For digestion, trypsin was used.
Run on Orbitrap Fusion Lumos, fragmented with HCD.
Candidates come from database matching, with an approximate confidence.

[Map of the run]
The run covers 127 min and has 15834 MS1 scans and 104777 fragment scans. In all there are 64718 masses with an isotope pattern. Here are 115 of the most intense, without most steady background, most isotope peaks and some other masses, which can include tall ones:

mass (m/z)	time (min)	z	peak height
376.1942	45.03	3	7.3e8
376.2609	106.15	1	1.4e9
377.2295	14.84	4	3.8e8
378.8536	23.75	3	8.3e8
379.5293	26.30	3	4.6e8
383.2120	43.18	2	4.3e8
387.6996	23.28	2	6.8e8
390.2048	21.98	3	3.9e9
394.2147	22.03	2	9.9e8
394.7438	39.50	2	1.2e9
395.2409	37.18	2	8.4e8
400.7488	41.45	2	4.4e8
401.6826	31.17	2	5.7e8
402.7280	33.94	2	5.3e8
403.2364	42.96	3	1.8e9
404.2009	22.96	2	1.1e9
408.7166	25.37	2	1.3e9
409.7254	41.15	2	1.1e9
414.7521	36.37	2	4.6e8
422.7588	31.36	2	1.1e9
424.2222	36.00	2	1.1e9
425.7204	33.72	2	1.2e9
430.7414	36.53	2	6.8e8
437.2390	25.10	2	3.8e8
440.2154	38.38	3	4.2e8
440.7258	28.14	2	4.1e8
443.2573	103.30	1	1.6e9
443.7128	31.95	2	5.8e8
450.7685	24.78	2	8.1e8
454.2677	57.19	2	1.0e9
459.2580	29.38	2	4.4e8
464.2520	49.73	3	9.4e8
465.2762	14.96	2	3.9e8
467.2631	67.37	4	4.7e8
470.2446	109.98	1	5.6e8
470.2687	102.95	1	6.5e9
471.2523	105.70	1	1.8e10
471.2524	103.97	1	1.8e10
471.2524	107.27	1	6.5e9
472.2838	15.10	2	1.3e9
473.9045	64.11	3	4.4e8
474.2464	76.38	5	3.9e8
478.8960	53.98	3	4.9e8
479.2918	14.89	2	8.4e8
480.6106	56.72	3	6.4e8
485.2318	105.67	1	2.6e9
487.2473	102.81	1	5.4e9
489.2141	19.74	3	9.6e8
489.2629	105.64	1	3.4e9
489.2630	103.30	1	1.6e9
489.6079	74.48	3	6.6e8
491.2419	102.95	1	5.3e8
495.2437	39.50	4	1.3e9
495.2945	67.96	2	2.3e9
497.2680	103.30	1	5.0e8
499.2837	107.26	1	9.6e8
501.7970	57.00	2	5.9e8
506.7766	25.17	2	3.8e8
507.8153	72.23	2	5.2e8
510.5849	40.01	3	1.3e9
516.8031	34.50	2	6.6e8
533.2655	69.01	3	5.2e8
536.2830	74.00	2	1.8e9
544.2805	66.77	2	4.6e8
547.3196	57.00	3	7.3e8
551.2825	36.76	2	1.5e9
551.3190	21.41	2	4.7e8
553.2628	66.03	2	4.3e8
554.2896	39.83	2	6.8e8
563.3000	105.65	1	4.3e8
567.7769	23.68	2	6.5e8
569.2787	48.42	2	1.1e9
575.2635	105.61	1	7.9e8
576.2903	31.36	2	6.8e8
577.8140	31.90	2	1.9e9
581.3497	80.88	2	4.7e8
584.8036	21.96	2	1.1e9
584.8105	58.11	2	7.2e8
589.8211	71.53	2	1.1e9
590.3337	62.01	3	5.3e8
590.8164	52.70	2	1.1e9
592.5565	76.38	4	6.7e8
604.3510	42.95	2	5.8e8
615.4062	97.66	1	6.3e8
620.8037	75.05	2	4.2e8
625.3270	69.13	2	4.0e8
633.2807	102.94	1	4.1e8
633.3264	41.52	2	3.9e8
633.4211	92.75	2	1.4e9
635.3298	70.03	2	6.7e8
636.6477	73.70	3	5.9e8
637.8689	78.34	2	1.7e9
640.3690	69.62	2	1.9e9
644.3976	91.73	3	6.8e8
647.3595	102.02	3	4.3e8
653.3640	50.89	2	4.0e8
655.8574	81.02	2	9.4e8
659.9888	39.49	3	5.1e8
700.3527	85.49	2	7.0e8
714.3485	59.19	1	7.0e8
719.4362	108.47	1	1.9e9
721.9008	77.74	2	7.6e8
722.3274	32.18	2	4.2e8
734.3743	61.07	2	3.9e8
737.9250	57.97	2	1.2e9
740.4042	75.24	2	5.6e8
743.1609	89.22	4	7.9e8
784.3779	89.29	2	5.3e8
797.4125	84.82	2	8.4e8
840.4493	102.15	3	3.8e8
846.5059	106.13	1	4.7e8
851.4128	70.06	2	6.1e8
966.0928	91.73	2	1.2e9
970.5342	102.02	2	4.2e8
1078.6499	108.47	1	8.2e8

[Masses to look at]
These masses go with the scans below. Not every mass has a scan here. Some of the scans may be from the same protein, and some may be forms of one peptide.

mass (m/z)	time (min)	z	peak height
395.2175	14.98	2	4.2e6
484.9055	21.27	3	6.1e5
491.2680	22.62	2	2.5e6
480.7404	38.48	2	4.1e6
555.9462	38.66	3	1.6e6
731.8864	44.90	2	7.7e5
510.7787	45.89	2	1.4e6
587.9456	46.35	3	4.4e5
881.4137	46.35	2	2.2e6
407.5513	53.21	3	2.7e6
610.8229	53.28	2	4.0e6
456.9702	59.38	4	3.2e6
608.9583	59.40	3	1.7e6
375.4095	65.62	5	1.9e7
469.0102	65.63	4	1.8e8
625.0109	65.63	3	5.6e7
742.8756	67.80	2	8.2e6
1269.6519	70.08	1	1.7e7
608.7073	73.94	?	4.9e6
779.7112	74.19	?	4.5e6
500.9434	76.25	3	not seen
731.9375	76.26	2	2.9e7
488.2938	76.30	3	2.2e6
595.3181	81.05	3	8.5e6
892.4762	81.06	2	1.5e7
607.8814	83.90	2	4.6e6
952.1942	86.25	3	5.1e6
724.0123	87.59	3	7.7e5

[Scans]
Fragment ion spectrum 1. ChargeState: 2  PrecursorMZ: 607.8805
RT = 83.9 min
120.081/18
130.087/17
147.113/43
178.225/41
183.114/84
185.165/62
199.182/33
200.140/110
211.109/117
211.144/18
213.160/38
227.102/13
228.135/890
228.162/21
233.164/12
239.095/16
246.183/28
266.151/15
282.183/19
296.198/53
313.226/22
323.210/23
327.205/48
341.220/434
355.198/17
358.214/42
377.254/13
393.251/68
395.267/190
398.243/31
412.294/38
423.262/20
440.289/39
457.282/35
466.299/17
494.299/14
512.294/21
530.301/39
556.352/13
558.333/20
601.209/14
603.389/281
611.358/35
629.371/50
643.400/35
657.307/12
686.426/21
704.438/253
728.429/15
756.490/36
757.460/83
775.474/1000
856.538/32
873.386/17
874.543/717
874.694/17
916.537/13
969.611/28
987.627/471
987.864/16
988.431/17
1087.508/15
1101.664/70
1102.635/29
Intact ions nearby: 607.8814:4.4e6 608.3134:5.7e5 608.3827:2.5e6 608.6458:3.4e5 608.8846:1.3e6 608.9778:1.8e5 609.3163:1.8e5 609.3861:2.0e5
Fragment ions: 147.11 y_1, 246.18 y_2, 393.25 y_3, 603.39 y_5, 704.44 y_6, 775.47 y_7, 874.54 y_8, 987.63 y_9, 1101.66 y_10, 228.14 b_2, 341.22 b_3, 440.29 b_4, 130.09 y_1-17, 686.43 y_6-18, 757.46 y_7-18, 856.54 y_8-18, 969.61 y_9-18, 211.11 b_2-17, 323.21 b_3-18, 423.26 b_4-17, 494.30 b_5-17, 200.14 a_2, 313.23 a_3, 412.29 a_4, 185.17 int(LV-28), 211.14 int(PL), 213.16 int(LV), 327.21 int(NLV), 358.21 int(PLF), 398.24 int(NLVA), 457.28 int(PLFV), 120.08 immonium F
Shortlist: {"LNLVATPLFVK": "99%"}

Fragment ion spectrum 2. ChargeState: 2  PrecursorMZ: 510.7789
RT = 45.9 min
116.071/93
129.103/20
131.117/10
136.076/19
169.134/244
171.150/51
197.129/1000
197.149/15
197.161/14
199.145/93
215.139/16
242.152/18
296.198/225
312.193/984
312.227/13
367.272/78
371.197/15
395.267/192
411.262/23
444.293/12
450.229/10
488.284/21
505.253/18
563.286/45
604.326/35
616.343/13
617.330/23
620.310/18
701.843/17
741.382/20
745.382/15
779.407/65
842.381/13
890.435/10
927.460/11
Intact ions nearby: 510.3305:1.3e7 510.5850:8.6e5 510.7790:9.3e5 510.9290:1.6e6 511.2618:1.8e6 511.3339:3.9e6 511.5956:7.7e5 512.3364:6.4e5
Fragment ions: 616.34 y_5, 779.41 y_6, 242.15 b_2, 890.44 y_7-17, 136.08 immonium Y
Shortlist: {"LQYVDNIR": "90%"}
Likely co-fragmented peptide: KYNPTWHC(cam)IVGR, charge 3, m/z 510.93; its peaks: 444.29 y_4, 604.33 y_5, 741.38 y_6, 927.46 y_7

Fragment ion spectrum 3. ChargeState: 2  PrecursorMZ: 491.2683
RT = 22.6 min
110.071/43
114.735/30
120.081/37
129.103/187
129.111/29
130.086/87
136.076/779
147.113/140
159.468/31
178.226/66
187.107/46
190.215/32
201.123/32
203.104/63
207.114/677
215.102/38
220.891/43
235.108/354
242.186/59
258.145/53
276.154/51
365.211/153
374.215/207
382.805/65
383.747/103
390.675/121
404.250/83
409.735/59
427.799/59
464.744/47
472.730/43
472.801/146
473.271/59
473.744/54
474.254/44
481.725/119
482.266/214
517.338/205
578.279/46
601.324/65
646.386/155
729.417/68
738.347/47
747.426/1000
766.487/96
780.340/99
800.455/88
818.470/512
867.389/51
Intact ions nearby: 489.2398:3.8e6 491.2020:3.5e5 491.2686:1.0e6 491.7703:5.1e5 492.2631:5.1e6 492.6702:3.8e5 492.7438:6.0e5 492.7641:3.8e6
Fragment ions: 147.11 y_1, 276.15 y_2, 404.25 y_3, 517.34 y_4, 646.39 y_5, 747.43 y_6, 374.22 y_6^2, 818.47 y_7, 409.74 y_7^2, 235.11 b_2, 578.28 b_5, 129.10 y_1-18, 130.09 y_1-17, 258.15 y_2-18, 729.42 y_6-18, 365.21 y_6-18^2, 800.46 y_7-18, 207.11 a_2, 482.27 parent-18^2, 242.19 int(LK), 136.08 immonium Y
Shortlist: {"YATELKEK": "99%"}

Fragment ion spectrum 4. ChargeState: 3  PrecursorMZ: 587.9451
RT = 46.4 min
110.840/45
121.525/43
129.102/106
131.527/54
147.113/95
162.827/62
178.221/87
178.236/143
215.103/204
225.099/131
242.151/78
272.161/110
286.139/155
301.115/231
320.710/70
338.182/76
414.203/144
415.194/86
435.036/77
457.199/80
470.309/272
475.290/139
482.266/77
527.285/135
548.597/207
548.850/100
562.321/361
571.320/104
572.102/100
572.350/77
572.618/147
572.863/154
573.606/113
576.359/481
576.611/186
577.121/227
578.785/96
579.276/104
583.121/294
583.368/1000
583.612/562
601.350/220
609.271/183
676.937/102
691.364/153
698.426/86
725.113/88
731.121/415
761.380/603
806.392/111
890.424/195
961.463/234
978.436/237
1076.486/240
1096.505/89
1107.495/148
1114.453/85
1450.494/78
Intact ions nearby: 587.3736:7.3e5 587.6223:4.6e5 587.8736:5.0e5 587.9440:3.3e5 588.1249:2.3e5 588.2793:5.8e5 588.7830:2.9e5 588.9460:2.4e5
Fragment ions: 147.11 y_1, 475.29 y_5, 562.32 y_6, 691.36 y_7, 806.39 y_8, 978.44 y_10, 301.12 b_3, 414.20 b_4, 527.29 b_5, 129.10 y_1-18, 609.27 y_12-18^2
Shortlist: {"GDQLLQEGDDESSAAVK": "99%"}
Likely co-fragmented peptide: VDAEC(cam)MPVVR, charge 2, m/z 588.28; its peaks: 215.10 b_2, 286.14 b_3, 470.31 y_4, 601.35 y_5, 761.38 y_6, 890.42 y_7, 961.46 y_8, 1076.49 y_9

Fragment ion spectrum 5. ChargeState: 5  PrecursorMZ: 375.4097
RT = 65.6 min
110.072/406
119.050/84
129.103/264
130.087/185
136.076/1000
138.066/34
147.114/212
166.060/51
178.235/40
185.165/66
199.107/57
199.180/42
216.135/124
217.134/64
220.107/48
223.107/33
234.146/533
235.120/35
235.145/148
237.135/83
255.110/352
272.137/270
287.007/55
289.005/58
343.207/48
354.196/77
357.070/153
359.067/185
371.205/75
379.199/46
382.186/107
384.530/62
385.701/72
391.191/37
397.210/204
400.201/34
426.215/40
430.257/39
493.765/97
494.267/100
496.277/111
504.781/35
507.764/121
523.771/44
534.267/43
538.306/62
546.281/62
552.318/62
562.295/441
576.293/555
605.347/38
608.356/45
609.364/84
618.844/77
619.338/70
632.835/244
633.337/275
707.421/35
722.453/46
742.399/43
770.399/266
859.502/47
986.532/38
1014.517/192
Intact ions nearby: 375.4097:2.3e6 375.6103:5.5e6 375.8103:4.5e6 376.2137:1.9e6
Fragment ions: 147.11 y_1, 234.15 y_2, 397.21 y_3, 199.11 y_3^2, 496.28 y_4, 609.36 y_5, 722.45 y_6, 859.50 y_7, 430.26 y_7^2, 552.32 y_9^2, 272.14 b_2, 371.21 b_3, 534.27 b_4, 633.34 b_5, 770.40 b_6, 385.70 b_6^2, 1014.52 b_8, 507.76 b_8^2, 576.29 b_9^2, 384.53 b_9^3, 632.84 b_10^2, 129.10 y_1-18, 130.09 y_1-17, 216.14 y_2-18, 379.20 y_3-18, 255.11 b_2-17, 343.21 a_3, 605.35 a_5, 742.40 a_6, 235.12 int(HP), 237.14 int(VH), 382.19 int(HPF), 400.20 int(YVH), 608.36 int(PFHLL), 110.07 immonium H, 136.08 immonium Y
Shortlist: {"DRVYVHPFHLLVYSK": "99%"}

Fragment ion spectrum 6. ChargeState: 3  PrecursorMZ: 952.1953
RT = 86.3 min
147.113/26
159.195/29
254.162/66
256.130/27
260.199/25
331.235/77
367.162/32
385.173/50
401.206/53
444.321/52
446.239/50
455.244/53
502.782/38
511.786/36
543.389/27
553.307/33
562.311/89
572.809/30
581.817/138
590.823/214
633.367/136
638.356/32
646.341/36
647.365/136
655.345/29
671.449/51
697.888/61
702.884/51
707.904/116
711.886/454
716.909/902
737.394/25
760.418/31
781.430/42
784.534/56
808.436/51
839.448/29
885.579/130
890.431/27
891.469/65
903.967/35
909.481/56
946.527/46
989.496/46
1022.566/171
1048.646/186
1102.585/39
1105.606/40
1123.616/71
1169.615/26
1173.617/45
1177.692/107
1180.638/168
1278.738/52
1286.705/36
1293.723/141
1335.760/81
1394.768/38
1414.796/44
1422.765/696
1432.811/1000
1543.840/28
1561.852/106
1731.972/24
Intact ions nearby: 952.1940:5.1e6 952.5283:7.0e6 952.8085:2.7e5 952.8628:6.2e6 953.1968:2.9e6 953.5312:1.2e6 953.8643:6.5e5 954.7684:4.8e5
Fragment ions: 147.11 y_1, 260.20 y_2, 331.24 y_3, 444.32 y_4, 543.39 y_5, 671.45 y_6, 784.53 y_7, 885.58 y_8, 1048.65 y_9, 1177.69 y_10, 1278.74 y_11, 1335.76 y_12, 1432.81 y_13, 716.91 y_13^2, 1561.85 y_14, 781.43 y_14^2, 1731.97 y_16, 254.16 b_2, 737.39 b_7, 808.44 b_8, 909.48 b_9, 455.24 b_9^2, 1022.57 b_10, 511.79 b_10^2, 1123.62 b_11, 562.31 b_11^2, 1180.64 b_12, 590.82 b_12^2, 1293.72 b_13, 647.37 b_13^2, 1422.77 b_14, 711.89 b_14^2, 760.42 b_15^2, 839.45 b_17^2, 903.97 b_18^2, 1414.80 y_13-18, 707.90 y_13-18^2, 1543.84 y_14-18, 891.47 b_9-18, 446.24 b_9-18^2, 502.78 b_10-18^2, 1105.61 b_11-18, 553.31 b_11-18^2, 581.82 b_12-18^2, 638.36 b_13-18^2, 702.88 b_14-18^2, 1394.77 a_14, 946.53 parent-17^3, 256.13 int(PGT), 385.17 int(EPGT), 401.21 int(VTEA)
Shortlist: {"PRPGVTEATITGLEPGTEYTIQVIALK": "99%"}

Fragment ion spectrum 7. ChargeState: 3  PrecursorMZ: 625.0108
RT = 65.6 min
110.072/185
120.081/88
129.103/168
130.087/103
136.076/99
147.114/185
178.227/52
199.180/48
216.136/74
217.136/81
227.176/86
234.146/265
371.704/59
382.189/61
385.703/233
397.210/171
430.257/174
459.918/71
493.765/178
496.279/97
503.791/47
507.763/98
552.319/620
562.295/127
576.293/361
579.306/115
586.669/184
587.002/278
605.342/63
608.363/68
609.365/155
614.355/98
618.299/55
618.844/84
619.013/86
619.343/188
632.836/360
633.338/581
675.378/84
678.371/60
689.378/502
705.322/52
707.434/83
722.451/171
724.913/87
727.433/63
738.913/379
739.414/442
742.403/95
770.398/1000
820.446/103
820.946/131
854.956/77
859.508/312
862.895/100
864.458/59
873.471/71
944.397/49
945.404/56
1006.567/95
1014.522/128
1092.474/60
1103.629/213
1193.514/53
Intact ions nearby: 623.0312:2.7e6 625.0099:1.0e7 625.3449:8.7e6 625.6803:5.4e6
Same neutral mass as scan 5, in a different charge state and at about the same time. Recurring here: scan 5's y_2, y_3, y_4, y_5, y_6, y_7, y_7^2 and y_9^2.
Fragment ions: 147.11 y_1, 234.15 y_2, 397.21 y_3, 496.28 y_4, 609.37 y_5, 722.45 y_6, 859.51 y_7, 430.26 y_7^2, 1006.57 y_8, 503.79 y_8^2, 1103.63 y_9, 552.32 y_9^2, 586.67 y_14^3, 633.34 b_5, 770.40 b_6, 385.70 b_6^2, 1014.52 b_8, 507.76 b_8^2, 576.29 b_9^2, 632.84 b_10^2, 689.38 b_11^2, 738.91 b_12^2, 820.45 b_13^2, 129.10 y_1-18, 130.09 y_1-17, 216.14 y_2-18, 854.96 b_14-18^2, 605.34 a_5, 742.40 a_6, 619.01 parent-18^3, 199.18 int(LL-28), 227.18 int(LL), 382.19 int(HPF), 608.36 int(PFHLL), 110.07 immonium H, 120.08 immonium F, 136.08 immonium Y, 587.00 y_14^3+i, 619.34 parent-18^3+i, 739.41 b_12^2+i, 820.95 b_13^2+i
Shortlist: {"DRVYVHPFHLLVYSK": "99%"}

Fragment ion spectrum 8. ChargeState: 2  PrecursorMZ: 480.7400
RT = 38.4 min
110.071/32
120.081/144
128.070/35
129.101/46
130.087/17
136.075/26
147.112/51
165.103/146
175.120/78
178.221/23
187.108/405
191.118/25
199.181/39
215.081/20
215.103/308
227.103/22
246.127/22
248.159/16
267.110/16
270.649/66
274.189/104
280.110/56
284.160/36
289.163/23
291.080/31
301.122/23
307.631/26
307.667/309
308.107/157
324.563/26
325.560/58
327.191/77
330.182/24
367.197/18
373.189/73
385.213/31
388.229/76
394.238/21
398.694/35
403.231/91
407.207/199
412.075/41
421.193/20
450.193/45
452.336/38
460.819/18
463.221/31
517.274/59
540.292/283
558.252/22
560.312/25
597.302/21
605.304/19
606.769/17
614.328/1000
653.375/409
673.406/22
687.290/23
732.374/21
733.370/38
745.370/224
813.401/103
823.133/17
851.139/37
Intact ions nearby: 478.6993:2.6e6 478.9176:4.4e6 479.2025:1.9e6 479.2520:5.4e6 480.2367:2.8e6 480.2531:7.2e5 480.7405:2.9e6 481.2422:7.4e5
Fragment ions: 175.12 y_1, 274.19 y_2, 403.23 y_3, 540.29 y_4, 270.65 y_4^2, 653.38 y_5, 327.19 y_5^2, 813.40 y_6, 407.21 y_6^2, 308.11 b_2, 421.19 b_3, 558.25 b_4, 687.29 b_5, 398.69 y_6-17^2, 280.11 a_2, 110.07 immonium H, 120.08 immonium F
Shortlist: {"FC(cam)LHEVR": "99%"}

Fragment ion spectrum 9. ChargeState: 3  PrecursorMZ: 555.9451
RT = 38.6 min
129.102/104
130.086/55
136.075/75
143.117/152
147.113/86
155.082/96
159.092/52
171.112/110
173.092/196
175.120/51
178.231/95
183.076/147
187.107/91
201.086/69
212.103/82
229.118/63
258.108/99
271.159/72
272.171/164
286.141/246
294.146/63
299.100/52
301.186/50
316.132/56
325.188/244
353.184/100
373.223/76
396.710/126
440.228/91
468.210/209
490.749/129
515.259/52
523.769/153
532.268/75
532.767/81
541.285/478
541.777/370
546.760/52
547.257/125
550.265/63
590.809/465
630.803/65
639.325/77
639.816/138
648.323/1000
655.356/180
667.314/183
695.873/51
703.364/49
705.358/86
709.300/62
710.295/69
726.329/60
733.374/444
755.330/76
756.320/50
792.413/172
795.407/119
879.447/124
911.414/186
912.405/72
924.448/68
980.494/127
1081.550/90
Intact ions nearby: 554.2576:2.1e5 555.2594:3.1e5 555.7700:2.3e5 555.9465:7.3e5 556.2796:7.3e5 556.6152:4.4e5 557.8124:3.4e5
Fragment ions: 175.12 y_1, 272.17 y_2, 373.22 y_3, 271.16 y_5^2, 655.36 y_6, 792.41 y_7, 396.71 y_7^2, 879.45 y_8, 440.23 y_8^2, 980.49 y_9, 490.75 y_9^2, 1081.55 y_10, 590.81 y_11^2, 648.32 y_12^2, 733.37 y_14^2, 201.09 b_2, 258.11 b_3, 532.27 y_10-18^2, 532.77 y_10-17^2, 639.33 y_12-18^2, 639.82 y_12-17^2, 183.08 b_2-18, 353.18 b_4-18, 468.21 b_5-18, 173.09 a_2, 550.27 parent-17^3, 143.12 int(GL-28), 171.11 int(GL), 212.10 int(NP), 229.12 int(LD), 286.14 int(GLD)
Shortlist: {"EAGLDVTTSHNPATPR": "99%"}

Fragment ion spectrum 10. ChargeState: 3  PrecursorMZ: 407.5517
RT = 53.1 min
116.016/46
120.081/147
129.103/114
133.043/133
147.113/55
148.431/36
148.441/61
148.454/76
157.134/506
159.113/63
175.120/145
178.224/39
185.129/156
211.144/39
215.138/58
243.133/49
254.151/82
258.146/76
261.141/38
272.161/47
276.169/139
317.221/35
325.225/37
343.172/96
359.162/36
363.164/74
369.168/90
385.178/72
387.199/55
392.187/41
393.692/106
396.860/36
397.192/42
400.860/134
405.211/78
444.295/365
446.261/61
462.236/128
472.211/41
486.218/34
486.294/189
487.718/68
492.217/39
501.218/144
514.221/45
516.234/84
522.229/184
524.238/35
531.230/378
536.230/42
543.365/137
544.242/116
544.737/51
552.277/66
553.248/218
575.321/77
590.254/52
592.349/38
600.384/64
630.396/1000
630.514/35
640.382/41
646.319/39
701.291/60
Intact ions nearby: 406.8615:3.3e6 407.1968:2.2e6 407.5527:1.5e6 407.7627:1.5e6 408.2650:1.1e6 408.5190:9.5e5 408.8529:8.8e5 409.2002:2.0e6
Fragment ions: 147.11 y_1, 486.29 y_4, 646.32 y_5, 462.24 b_4, 575.32 b_5, 129.10 y_1-18, 258.15 y_2-18, 120.08 immonium F, 133.04 immonium C(cam)
Shortlist: {"KAFDIC(cam)PLEK": "90%"}

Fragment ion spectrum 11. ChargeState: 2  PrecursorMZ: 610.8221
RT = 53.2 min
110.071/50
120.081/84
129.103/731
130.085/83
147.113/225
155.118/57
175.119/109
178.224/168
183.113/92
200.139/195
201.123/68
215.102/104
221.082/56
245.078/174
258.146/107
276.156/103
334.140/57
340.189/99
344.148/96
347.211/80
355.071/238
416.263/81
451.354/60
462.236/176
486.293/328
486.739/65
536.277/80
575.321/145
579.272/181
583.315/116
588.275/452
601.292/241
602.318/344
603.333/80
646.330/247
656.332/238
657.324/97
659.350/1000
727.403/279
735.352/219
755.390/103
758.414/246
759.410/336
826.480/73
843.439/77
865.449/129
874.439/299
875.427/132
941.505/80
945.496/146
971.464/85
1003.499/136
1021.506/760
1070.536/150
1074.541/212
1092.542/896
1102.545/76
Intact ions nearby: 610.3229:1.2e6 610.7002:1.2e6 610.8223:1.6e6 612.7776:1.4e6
The same neutral mass as scan 10, in a different charge state and at about the same time. Shared peaks include scan 10's b_4, b_5, y_1, y_4 and y_5.
Fragment ions: 147.11 y_1, 276.16 y_2, 486.29 y_4, 646.33 y_5, 759.41 y_6, 874.44 y_7, 1021.51 y_8, 1092.54 y_9, 200.14 b_2, 347.21 b_3, 462.24 b_4, 575.32 b_5, 735.35 b_6, 945.50 b_8, 1074.54 b_9, 129.10 y_1-18, 130.09 y_1-17, 258.15 y_2-18, 1003.50 y_8-18, 183.11 b_2-17, 602.32 parent-17^2, 334.14 int(AFD), 340.19 int(PLE), 120.08 immonium F
Shortlist: {"KAFDIC(cam)PLEK": "99%"}

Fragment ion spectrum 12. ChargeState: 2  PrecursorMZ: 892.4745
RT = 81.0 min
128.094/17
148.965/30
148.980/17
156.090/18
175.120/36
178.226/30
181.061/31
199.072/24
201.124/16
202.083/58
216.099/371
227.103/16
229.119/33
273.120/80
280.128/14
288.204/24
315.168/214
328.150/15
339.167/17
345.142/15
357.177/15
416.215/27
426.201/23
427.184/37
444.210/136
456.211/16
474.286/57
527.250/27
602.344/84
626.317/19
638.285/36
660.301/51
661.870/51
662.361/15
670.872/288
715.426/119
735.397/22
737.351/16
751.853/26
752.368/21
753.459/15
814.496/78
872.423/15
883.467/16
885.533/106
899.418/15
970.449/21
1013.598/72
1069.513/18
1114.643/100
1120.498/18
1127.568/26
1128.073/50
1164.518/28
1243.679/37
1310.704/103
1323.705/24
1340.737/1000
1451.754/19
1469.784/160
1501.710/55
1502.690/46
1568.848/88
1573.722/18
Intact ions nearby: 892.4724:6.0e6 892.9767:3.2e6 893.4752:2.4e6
Fragment ions: 175.12 y_1, 288.20 y_2, 474.29 y_3, 602.34 y_4, 715.43 y_5, 814.50 y_6, 885.53 y_7, 1013.60 y_8, 1114.64 y_9, 1243.68 y_10, 1340.74 y_11, 670.87 y_11^2, 1469.78 y_12, 735.40 y_12^2, 1568.85 y_13, 216.10 b_2, 315.17 b_3, 444.21 b_4, 899.42 b_8, 970.45 b_9, 1069.51 b_10, 1323.71 y_11-17, 661.87 y_11-18^2, 662.36 y_11-17^2, 1451.75 y_12-18, 199.07 b_2-17, 426.20 b_4-18, 427.18 b_4-17, 416.22 a_4, 883.47 parent-18^2, 201.12 int(VE-28), 227.10 int(EP), 229.12 int(VE), 328.15 int(PET), 339.17 int(QVE-18), 357.18 int(QVE), 456.21 int(PETQ), 527.25 int(PETQA), 626.32 int(PETQAV)
Shortlist: {"SQVEPETQAVIQWIR": "99%"}

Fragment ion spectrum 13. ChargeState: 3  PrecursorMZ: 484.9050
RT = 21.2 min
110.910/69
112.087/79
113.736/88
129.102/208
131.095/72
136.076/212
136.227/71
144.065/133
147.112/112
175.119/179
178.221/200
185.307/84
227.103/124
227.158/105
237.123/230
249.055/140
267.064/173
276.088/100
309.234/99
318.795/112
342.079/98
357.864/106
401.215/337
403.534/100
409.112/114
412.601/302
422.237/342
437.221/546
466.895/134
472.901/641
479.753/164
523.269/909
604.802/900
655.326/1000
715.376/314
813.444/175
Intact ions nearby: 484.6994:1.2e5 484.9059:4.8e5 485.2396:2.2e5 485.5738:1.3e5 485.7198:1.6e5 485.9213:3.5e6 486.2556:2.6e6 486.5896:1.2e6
Fragment ions: 175.12 y_1, 401.22 y_3, 715.38 y_6, 422.24 y_7^2, 479.75 y_8^2, 523.27 y_9^2, 604.80 y_10^2, 403.53 y_10^3, 655.33 y_11^2, 437.22 y_11^3, 144.07 b_1, 227.10 b_2-18, 112.09 immonium R-17, 136.08 immonium Y
Shortlist: {"(ac)-TTYSDKGEKPER": "99%"}

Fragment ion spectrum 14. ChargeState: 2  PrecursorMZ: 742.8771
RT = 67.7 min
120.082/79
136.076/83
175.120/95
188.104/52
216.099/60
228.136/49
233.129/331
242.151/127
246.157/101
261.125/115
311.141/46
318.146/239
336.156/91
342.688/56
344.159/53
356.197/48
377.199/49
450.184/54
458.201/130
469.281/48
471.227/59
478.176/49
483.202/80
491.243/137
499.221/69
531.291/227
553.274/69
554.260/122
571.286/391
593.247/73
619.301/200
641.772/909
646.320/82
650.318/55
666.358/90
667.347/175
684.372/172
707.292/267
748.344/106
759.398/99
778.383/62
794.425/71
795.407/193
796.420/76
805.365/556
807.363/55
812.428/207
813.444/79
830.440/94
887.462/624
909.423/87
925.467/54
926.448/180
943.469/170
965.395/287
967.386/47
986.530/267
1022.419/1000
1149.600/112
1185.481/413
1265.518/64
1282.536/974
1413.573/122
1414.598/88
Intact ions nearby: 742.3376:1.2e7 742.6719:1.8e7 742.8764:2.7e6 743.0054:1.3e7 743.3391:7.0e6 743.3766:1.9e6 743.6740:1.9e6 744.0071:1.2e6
Fragment ions: 175.12 y_1, 531.29 y_5, 646.32 y_6, 759.40 y_7, 830.44 y_8, 887.46 y_9, 986.53 y_10, 1149.60 y_11, 336.16 b_3, 499.22 b_4, 812.43 y_8-18, 318.15 b_3-18, 471.23 a_4, 228.14 int(VGA), 242.15 int(GAL), 120.08 immonium F, 136.08 immonium Y
Shortlist: {"TSFYVGALDPTASR": "99%"}

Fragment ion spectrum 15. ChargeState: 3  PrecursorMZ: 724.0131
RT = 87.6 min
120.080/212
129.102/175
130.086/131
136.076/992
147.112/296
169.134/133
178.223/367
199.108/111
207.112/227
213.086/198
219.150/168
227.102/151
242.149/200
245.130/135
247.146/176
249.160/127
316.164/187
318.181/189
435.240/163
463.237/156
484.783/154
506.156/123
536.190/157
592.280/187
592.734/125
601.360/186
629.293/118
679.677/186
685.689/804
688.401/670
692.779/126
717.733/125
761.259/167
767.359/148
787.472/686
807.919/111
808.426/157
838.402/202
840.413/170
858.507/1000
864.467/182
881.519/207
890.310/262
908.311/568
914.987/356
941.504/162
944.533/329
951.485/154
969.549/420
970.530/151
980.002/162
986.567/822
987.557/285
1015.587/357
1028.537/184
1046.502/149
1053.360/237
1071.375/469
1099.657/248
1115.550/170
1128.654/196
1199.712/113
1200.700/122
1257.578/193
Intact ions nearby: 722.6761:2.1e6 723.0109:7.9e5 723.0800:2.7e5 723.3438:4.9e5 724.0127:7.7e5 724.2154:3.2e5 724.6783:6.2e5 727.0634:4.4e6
Fragment ions: 147.11 y_1, 688.40 y_6, 787.47 y_7, 858.51 y_8, 986.57 y_9, 1099.66 y_10, 506.16 b_4, 908.31 b_7, 1071.38 b_8, 129.10 y_1-18, 130.09 y_1-17, 484.78 y_9-18^2, 761.26 b_6-18, 1053.36 b_8-18, 242.15 int(LQ), 592.28 int(WEYL), 136.08 immonium Y
Shortlist: {"C(cam)TDESWEYLQAVSNQLVK": "99%"}

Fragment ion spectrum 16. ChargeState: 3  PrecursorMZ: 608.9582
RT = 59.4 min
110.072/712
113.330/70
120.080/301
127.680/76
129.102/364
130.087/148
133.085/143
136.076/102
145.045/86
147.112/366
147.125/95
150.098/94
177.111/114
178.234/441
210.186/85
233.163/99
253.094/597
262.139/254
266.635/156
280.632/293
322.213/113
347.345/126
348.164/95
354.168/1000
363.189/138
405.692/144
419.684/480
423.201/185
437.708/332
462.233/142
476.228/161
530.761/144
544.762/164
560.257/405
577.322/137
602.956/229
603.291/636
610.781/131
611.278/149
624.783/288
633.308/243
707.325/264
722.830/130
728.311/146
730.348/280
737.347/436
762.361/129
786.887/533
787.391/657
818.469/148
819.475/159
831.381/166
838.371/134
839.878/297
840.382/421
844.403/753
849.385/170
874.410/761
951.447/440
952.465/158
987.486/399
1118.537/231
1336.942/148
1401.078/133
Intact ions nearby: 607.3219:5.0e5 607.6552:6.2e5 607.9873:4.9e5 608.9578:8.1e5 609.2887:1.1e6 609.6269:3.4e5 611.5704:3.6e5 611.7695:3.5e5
Fragment ions: 147.11 y_1, 262.14 y_2, 363.19 y_3, 577.32 y_5, 737.35 y_6, 874.41 y_7, 437.71 y_7^2, 987.49 y_8, 1118.54 y_9, 633.31 y_10^2, 730.35 y_12^2, 786.89 y_13^2, 844.40 y_14^2, 253.09 b_2, 423.20 b_4, 560.26 b_5, 280.63 b_5^2, 707.33 b_6, 354.17 b_6^2, 838.37 b_7, 419.68 b_7^2, 951.45 b_8, 476.23 b_8^2, 544.76 b_9^2, 624.78 b_10^2, 839.88 b_14^2, 129.10 y_1-18, 130.09 y_1-17, 348.16 b_3-18, 722.83 b_12-18^2, 602.96 parent-18^3, 603.29 parent-17^3, 110.07 immonium H, 120.08 immonium F, 787.39 y_13^2+i, 840.38 b_14^2+i
Shortlist: {"HDLGHFMLHC(cam)LTTDK": "99%"}

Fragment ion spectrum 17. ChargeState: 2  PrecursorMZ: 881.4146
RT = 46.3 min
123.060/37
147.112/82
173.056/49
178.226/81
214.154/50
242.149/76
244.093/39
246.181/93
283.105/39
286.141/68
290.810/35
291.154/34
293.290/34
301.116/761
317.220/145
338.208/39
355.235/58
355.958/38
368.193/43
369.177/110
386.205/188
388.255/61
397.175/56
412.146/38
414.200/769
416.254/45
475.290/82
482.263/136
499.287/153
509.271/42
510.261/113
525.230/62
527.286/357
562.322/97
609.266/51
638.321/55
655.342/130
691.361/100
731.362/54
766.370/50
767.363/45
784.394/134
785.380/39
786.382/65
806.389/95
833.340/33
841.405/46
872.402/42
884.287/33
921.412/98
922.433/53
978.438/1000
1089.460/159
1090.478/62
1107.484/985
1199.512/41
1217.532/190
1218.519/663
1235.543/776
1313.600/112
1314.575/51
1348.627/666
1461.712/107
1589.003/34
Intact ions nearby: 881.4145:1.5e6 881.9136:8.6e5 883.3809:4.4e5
Same neutral mass as scan 4, in a different charge state and at about the same time. The peaks in common include that scan's b_4, b_5, y_1, y_5, y_6, y_7, y_8 and y_10.
Fragment ions: 147.11 y_1, 246.18 y_2, 317.22 y_3, 388.26 y_4, 475.29 y_5, 562.32 y_6, 691.36 y_7, 806.39 y_8, 921.41 y_9, 978.44 y_10, 1107.48 y_11, 1235.54 y_12, 1348.63 y_13, 1461.71 y_14, 731.36 y_14^2, 173.06 b_2, 301.12 b_3, 414.20 b_4, 527.29 b_5, 655.34 b_6, 784.39 b_7, 841.41 b_8, 1089.46 y_11-18, 1217.53 y_12-18, 1218.52 y_12-17, 609.27 y_12-18^2, 786.38 y_15-18^2, 283.11 b_3-18, 397.18 b_4-17, 509.27 b_5-18, 510.26 b_5-17, 638.32 b_6-17, 766.37 b_7-18, 767.36 b_7-17, 386.21 a_4, 499.29 a_5, 872.40 parent-18^2, 214.15 int(QL-28), 242.15 int(QL), 244.09 int(DQ), 355.24 int(QLL)
Shortlist: {"GDQLLQEGDDESSAAVK": "99%"}

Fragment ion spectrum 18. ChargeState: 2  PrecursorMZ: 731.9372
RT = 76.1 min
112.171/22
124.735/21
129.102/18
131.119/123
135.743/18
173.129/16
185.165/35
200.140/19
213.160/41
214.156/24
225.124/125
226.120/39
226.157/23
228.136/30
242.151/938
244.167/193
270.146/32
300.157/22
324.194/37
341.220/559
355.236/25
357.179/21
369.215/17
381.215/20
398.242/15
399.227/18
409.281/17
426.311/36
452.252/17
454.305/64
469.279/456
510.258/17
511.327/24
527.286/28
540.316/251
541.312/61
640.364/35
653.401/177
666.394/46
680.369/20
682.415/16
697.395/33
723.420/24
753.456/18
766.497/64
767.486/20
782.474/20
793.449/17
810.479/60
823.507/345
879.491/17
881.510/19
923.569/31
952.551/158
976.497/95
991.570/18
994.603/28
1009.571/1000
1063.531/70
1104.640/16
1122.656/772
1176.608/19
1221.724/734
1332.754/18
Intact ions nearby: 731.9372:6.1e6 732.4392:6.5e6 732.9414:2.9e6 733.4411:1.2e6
Fragment ions: 244.17 y_2, 469.28 y_4, 540.32 y_5, 653.40 y_6, 823.51 y_8, 952.55 y_9, 1009.57 y_10, 1122.66 y_11, 1221.72 y_12, 242.15 b_2, 341.22 b_3, 454.31 b_4, 511.33 b_5, 640.36 b_6, 697.40 b_7, 810.48 b_8, 994.60 b_10, 129.10 y_1-18, 226.16 y_2-18, 452.25 y_4-17, 991.57 y_10-18, 1104.64 y_11-18, 1332.75 y_13-17, 666.39 y_13-18^2, 225.12 b_2-17, 324.19 b_3-17, 680.37 b_7-17, 793.45 b_8-17, 214.16 a_2, 426.31 a_4, 723.42 parent-17^2, 185.17 int(VL-28), 200.14 int(QV-28), 213.16 int(VL), 226.12 int(PQ), 228.14 int(QV), 300.16 int(LGE), 355.24 int(GLLA), 357.18 int(LGEG), 398.24 int(QVLG), 399.23 int(VLGE)
Shortlist: {"LQVLGEGLLAPQPK": "99%"}

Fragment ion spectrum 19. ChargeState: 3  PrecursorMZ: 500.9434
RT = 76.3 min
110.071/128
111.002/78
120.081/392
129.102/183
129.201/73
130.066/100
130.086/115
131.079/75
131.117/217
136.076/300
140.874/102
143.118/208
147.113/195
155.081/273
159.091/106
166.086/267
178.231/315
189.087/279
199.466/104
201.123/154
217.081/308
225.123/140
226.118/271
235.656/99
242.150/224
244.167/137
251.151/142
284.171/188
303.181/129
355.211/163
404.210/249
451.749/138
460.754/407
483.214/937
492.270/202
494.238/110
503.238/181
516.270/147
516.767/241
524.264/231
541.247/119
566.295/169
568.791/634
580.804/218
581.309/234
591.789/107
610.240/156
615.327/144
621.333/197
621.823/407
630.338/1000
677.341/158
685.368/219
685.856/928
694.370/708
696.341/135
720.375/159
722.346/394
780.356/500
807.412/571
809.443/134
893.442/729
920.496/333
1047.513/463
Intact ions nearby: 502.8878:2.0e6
Fragment ions: 147.11 y_1, 244.17 y_2, 1047.51 y_10, 524.26 y_10^2, 580.80 y_11^2, 630.34 y_12^2, 694.37 y_13^2, 242.15 b_2, 129.10 y_1-18, 130.09 y_1-17, 621.33 y_12-18^2, 621.82 y_12-17^2, 685.37 y_13-18^2, 685.86 y_13-17^2, 225.12 b_2-17, 581.31 y_11^2+i
Shortlist: {"LQVLGEGLLAPQPK with a calcium ion in place of two protons (+37.947 Da) (unlocalised)": "40%"}

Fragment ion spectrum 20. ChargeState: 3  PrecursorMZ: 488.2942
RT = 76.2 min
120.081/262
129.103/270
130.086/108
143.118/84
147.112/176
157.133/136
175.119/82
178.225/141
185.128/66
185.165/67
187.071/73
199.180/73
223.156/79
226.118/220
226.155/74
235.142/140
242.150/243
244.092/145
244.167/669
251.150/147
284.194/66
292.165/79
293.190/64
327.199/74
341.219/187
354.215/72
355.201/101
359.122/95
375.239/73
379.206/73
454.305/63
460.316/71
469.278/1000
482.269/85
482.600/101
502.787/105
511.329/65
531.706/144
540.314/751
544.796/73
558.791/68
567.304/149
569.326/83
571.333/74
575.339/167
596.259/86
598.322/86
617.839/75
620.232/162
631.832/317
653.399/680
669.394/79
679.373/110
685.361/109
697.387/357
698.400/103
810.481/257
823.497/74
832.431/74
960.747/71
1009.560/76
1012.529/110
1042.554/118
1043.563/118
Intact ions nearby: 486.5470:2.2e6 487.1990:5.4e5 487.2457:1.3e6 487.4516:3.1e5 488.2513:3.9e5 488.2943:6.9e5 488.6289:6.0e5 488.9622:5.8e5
The same neutral mass as scan 18, at another charge and at about the same time. Shared peaks include that scan's b_7, b_8, y_2, y_4, y_5, y_6, y_8 and y_10.
Fragment ions: 147.11 y_1, 244.17 y_2, 469.28 y_4, 235.14 y_4^2, 540.31 y_5, 653.40 y_6, 327.20 y_6^2, 823.50 y_8, 1009.56 y_10, 242.15 b_2, 341.22 b_3, 454.31 b_4, 511.33 b_5, 697.39 b_7, 810.48 b_8, 129.10 y_1-18, 130.09 y_1-17, 226.16 y_2-18, 354.22 y_3-18, 355.20 y_3-17, 375.24 y_7-17^2, 679.37 b_7-18, 669.39 a_7, 157.13 int(LA-28), 185.13 int(LA), 187.07 int(GE), 226.12 int(PQ), 244.09 int(GEG), 284.19 int(GLL)
Shortlist: {"LQVLGEGLLAPQPK": "99%"}

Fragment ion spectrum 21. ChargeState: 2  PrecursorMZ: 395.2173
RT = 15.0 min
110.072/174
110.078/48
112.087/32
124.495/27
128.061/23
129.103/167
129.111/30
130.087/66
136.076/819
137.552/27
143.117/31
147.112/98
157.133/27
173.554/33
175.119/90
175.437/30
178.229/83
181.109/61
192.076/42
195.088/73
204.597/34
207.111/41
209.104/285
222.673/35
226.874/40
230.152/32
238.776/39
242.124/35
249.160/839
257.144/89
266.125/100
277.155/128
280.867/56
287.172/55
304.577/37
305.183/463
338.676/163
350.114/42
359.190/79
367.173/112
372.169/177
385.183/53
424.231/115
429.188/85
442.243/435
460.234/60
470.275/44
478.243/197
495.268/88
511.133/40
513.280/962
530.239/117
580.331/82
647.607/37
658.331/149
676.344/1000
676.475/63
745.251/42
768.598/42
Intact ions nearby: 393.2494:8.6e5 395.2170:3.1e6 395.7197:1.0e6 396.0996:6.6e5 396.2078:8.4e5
Fragment ions: 147.11 y_1, 305.18 y_3, 442.24 y_4, 513.28 y_5, 257.14 y_5^2, 676.34 y_6, 338.68 y_6^2, 277.16 b_2, 129.10 y_1-18, 130.09 y_1-17, 230.15 y_2-18, 287.17 y_3-18, 424.23 y_4-18, 495.27 y_5-18, 658.33 y_6-18, 249.16 a_2, 181.11 int(AH-28), 195.09 int(HG), 209.10 int(AH), 266.13 int(AHG), 367.17 int(AHGT), 372.17 int(YAH), 429.19 int(YAHG), 110.07 immonium H, 136.08 immonium Y
Shortlist: {"LYAHGTK": "99%"}

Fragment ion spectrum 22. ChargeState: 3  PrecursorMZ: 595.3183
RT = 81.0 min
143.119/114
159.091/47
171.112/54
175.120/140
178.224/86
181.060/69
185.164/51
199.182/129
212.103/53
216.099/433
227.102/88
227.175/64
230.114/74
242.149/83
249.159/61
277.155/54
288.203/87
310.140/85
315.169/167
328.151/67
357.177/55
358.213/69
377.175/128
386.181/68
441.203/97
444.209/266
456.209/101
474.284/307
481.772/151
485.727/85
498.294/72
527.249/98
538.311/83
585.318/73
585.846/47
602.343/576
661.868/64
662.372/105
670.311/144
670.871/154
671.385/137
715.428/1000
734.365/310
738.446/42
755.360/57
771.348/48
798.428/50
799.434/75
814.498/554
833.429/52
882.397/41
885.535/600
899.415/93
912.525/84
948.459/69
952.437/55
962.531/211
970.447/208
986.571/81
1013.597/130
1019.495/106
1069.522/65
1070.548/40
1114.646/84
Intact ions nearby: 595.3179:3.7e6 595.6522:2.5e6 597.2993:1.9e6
The same neutral mass as scan 12, at another charge and at about the same time. Recurring here: scan 12's y_3, y_4, y_5, y_6, y_7, y_8, y_9 and y_11^2.
Fragment ions: 175.12 y_1, 288.20 y_2, 474.28 y_3, 602.34 y_4, 715.43 y_5, 358.21 y_5^2, 814.50 y_6, 885.54 y_7, 1013.60 y_8, 1114.65 y_9, 670.87 y_11^2, 216.10 b_2, 315.17 b_3, 444.21 b_4, 670.31 b_6, 771.35 b_7, 899.42 b_8, 970.45 b_9, 1069.52 b_10, 585.32 y_4-17, 661.87 y_11-18^2, 882.40 b_8-17, 952.44 b_9-18, 143.12 int(AV-28), 171.11 int(AV), 212.10 int(TQ-18), 227.10 int(EP), 230.11 int(TQ), 242.15 int(IQ), 310.14 int(PET-18), 328.15 int(PET), 357.18 int(QVE), 456.21 int(PETQ), 527.25 int(PETQA), 159.09 immonium W
Shortlist: {"SQVEPETQAVIQWIR": "99%"}

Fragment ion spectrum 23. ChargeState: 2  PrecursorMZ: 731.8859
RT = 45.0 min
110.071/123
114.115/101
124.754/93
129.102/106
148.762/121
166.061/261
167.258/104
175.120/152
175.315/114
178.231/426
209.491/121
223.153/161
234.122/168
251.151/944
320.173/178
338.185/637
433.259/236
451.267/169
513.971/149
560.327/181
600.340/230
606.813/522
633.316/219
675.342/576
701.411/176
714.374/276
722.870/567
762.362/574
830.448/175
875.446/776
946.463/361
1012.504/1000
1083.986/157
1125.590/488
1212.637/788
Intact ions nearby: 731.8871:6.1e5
Fragment ions: 175.12 y_1, 633.32 y_6, 762.36 y_7, 875.45 y_8, 1012.50 y_9, 1125.59 y_10, 606.81 y_11^2, 675.34 y_12^2, 251.15 b_2, 338.19 b_3, 451.27 b_4, 701.41 b_6, 830.45 b_7, 320.17 b_3-18, 433.26 b_4-18, 223.15 a_2, 110.07 immonium H
Shortlist: {"LHSLHLEGGC(cam)LAR": "99%"}

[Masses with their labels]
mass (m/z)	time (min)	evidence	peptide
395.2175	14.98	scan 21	LYAHGTK
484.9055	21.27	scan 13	(ac)-TTYSDKGEKPER
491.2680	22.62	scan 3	YATELKEK
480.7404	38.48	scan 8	FC(cam)LHEVR
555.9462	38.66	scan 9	EAGLDVTTSHNPATPR
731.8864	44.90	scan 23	LHSLHLEGGC(cam)LAR
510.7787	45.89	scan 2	LQYVDNIR
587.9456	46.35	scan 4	GDQLLQEGDDESSAAVK
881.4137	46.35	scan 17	GDQLLQEGDDESSAAVK
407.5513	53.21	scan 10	KAFDIC(cam)PLEK
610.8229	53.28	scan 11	KAFDIC(cam)PLEK
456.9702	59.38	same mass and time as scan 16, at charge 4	HDLGHFMLHC(cam)LTTDK
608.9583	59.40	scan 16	HDLGHFMLHC(cam)LTTDK
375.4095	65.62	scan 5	DRVYVHPFHLLVYSK
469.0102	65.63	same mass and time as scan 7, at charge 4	DRVYVHPFHLLVYSK
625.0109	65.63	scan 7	DRVYVHPFHLLVYSK
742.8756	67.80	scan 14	TSFYVGALDPTASR
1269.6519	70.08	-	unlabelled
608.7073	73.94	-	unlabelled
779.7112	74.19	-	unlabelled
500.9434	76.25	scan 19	LQVLGEGLLAPQPK with a calcium ion in place of two protons (+37.947 Da) (unlocalised) (only a guess)
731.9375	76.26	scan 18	LQVLGEGLLAPQPK
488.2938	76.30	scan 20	LQVLGEGLLAPQPK
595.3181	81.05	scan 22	SQVEPETQAVIQWIR
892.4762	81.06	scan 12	SQVEPETQAVIQWIR
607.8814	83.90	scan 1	LNLVATPLFVK
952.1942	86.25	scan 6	PRPGVTEATITGLEPGTEYTIQVIALK
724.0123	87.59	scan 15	C(cam)TDESWEYLQAVSNQLVK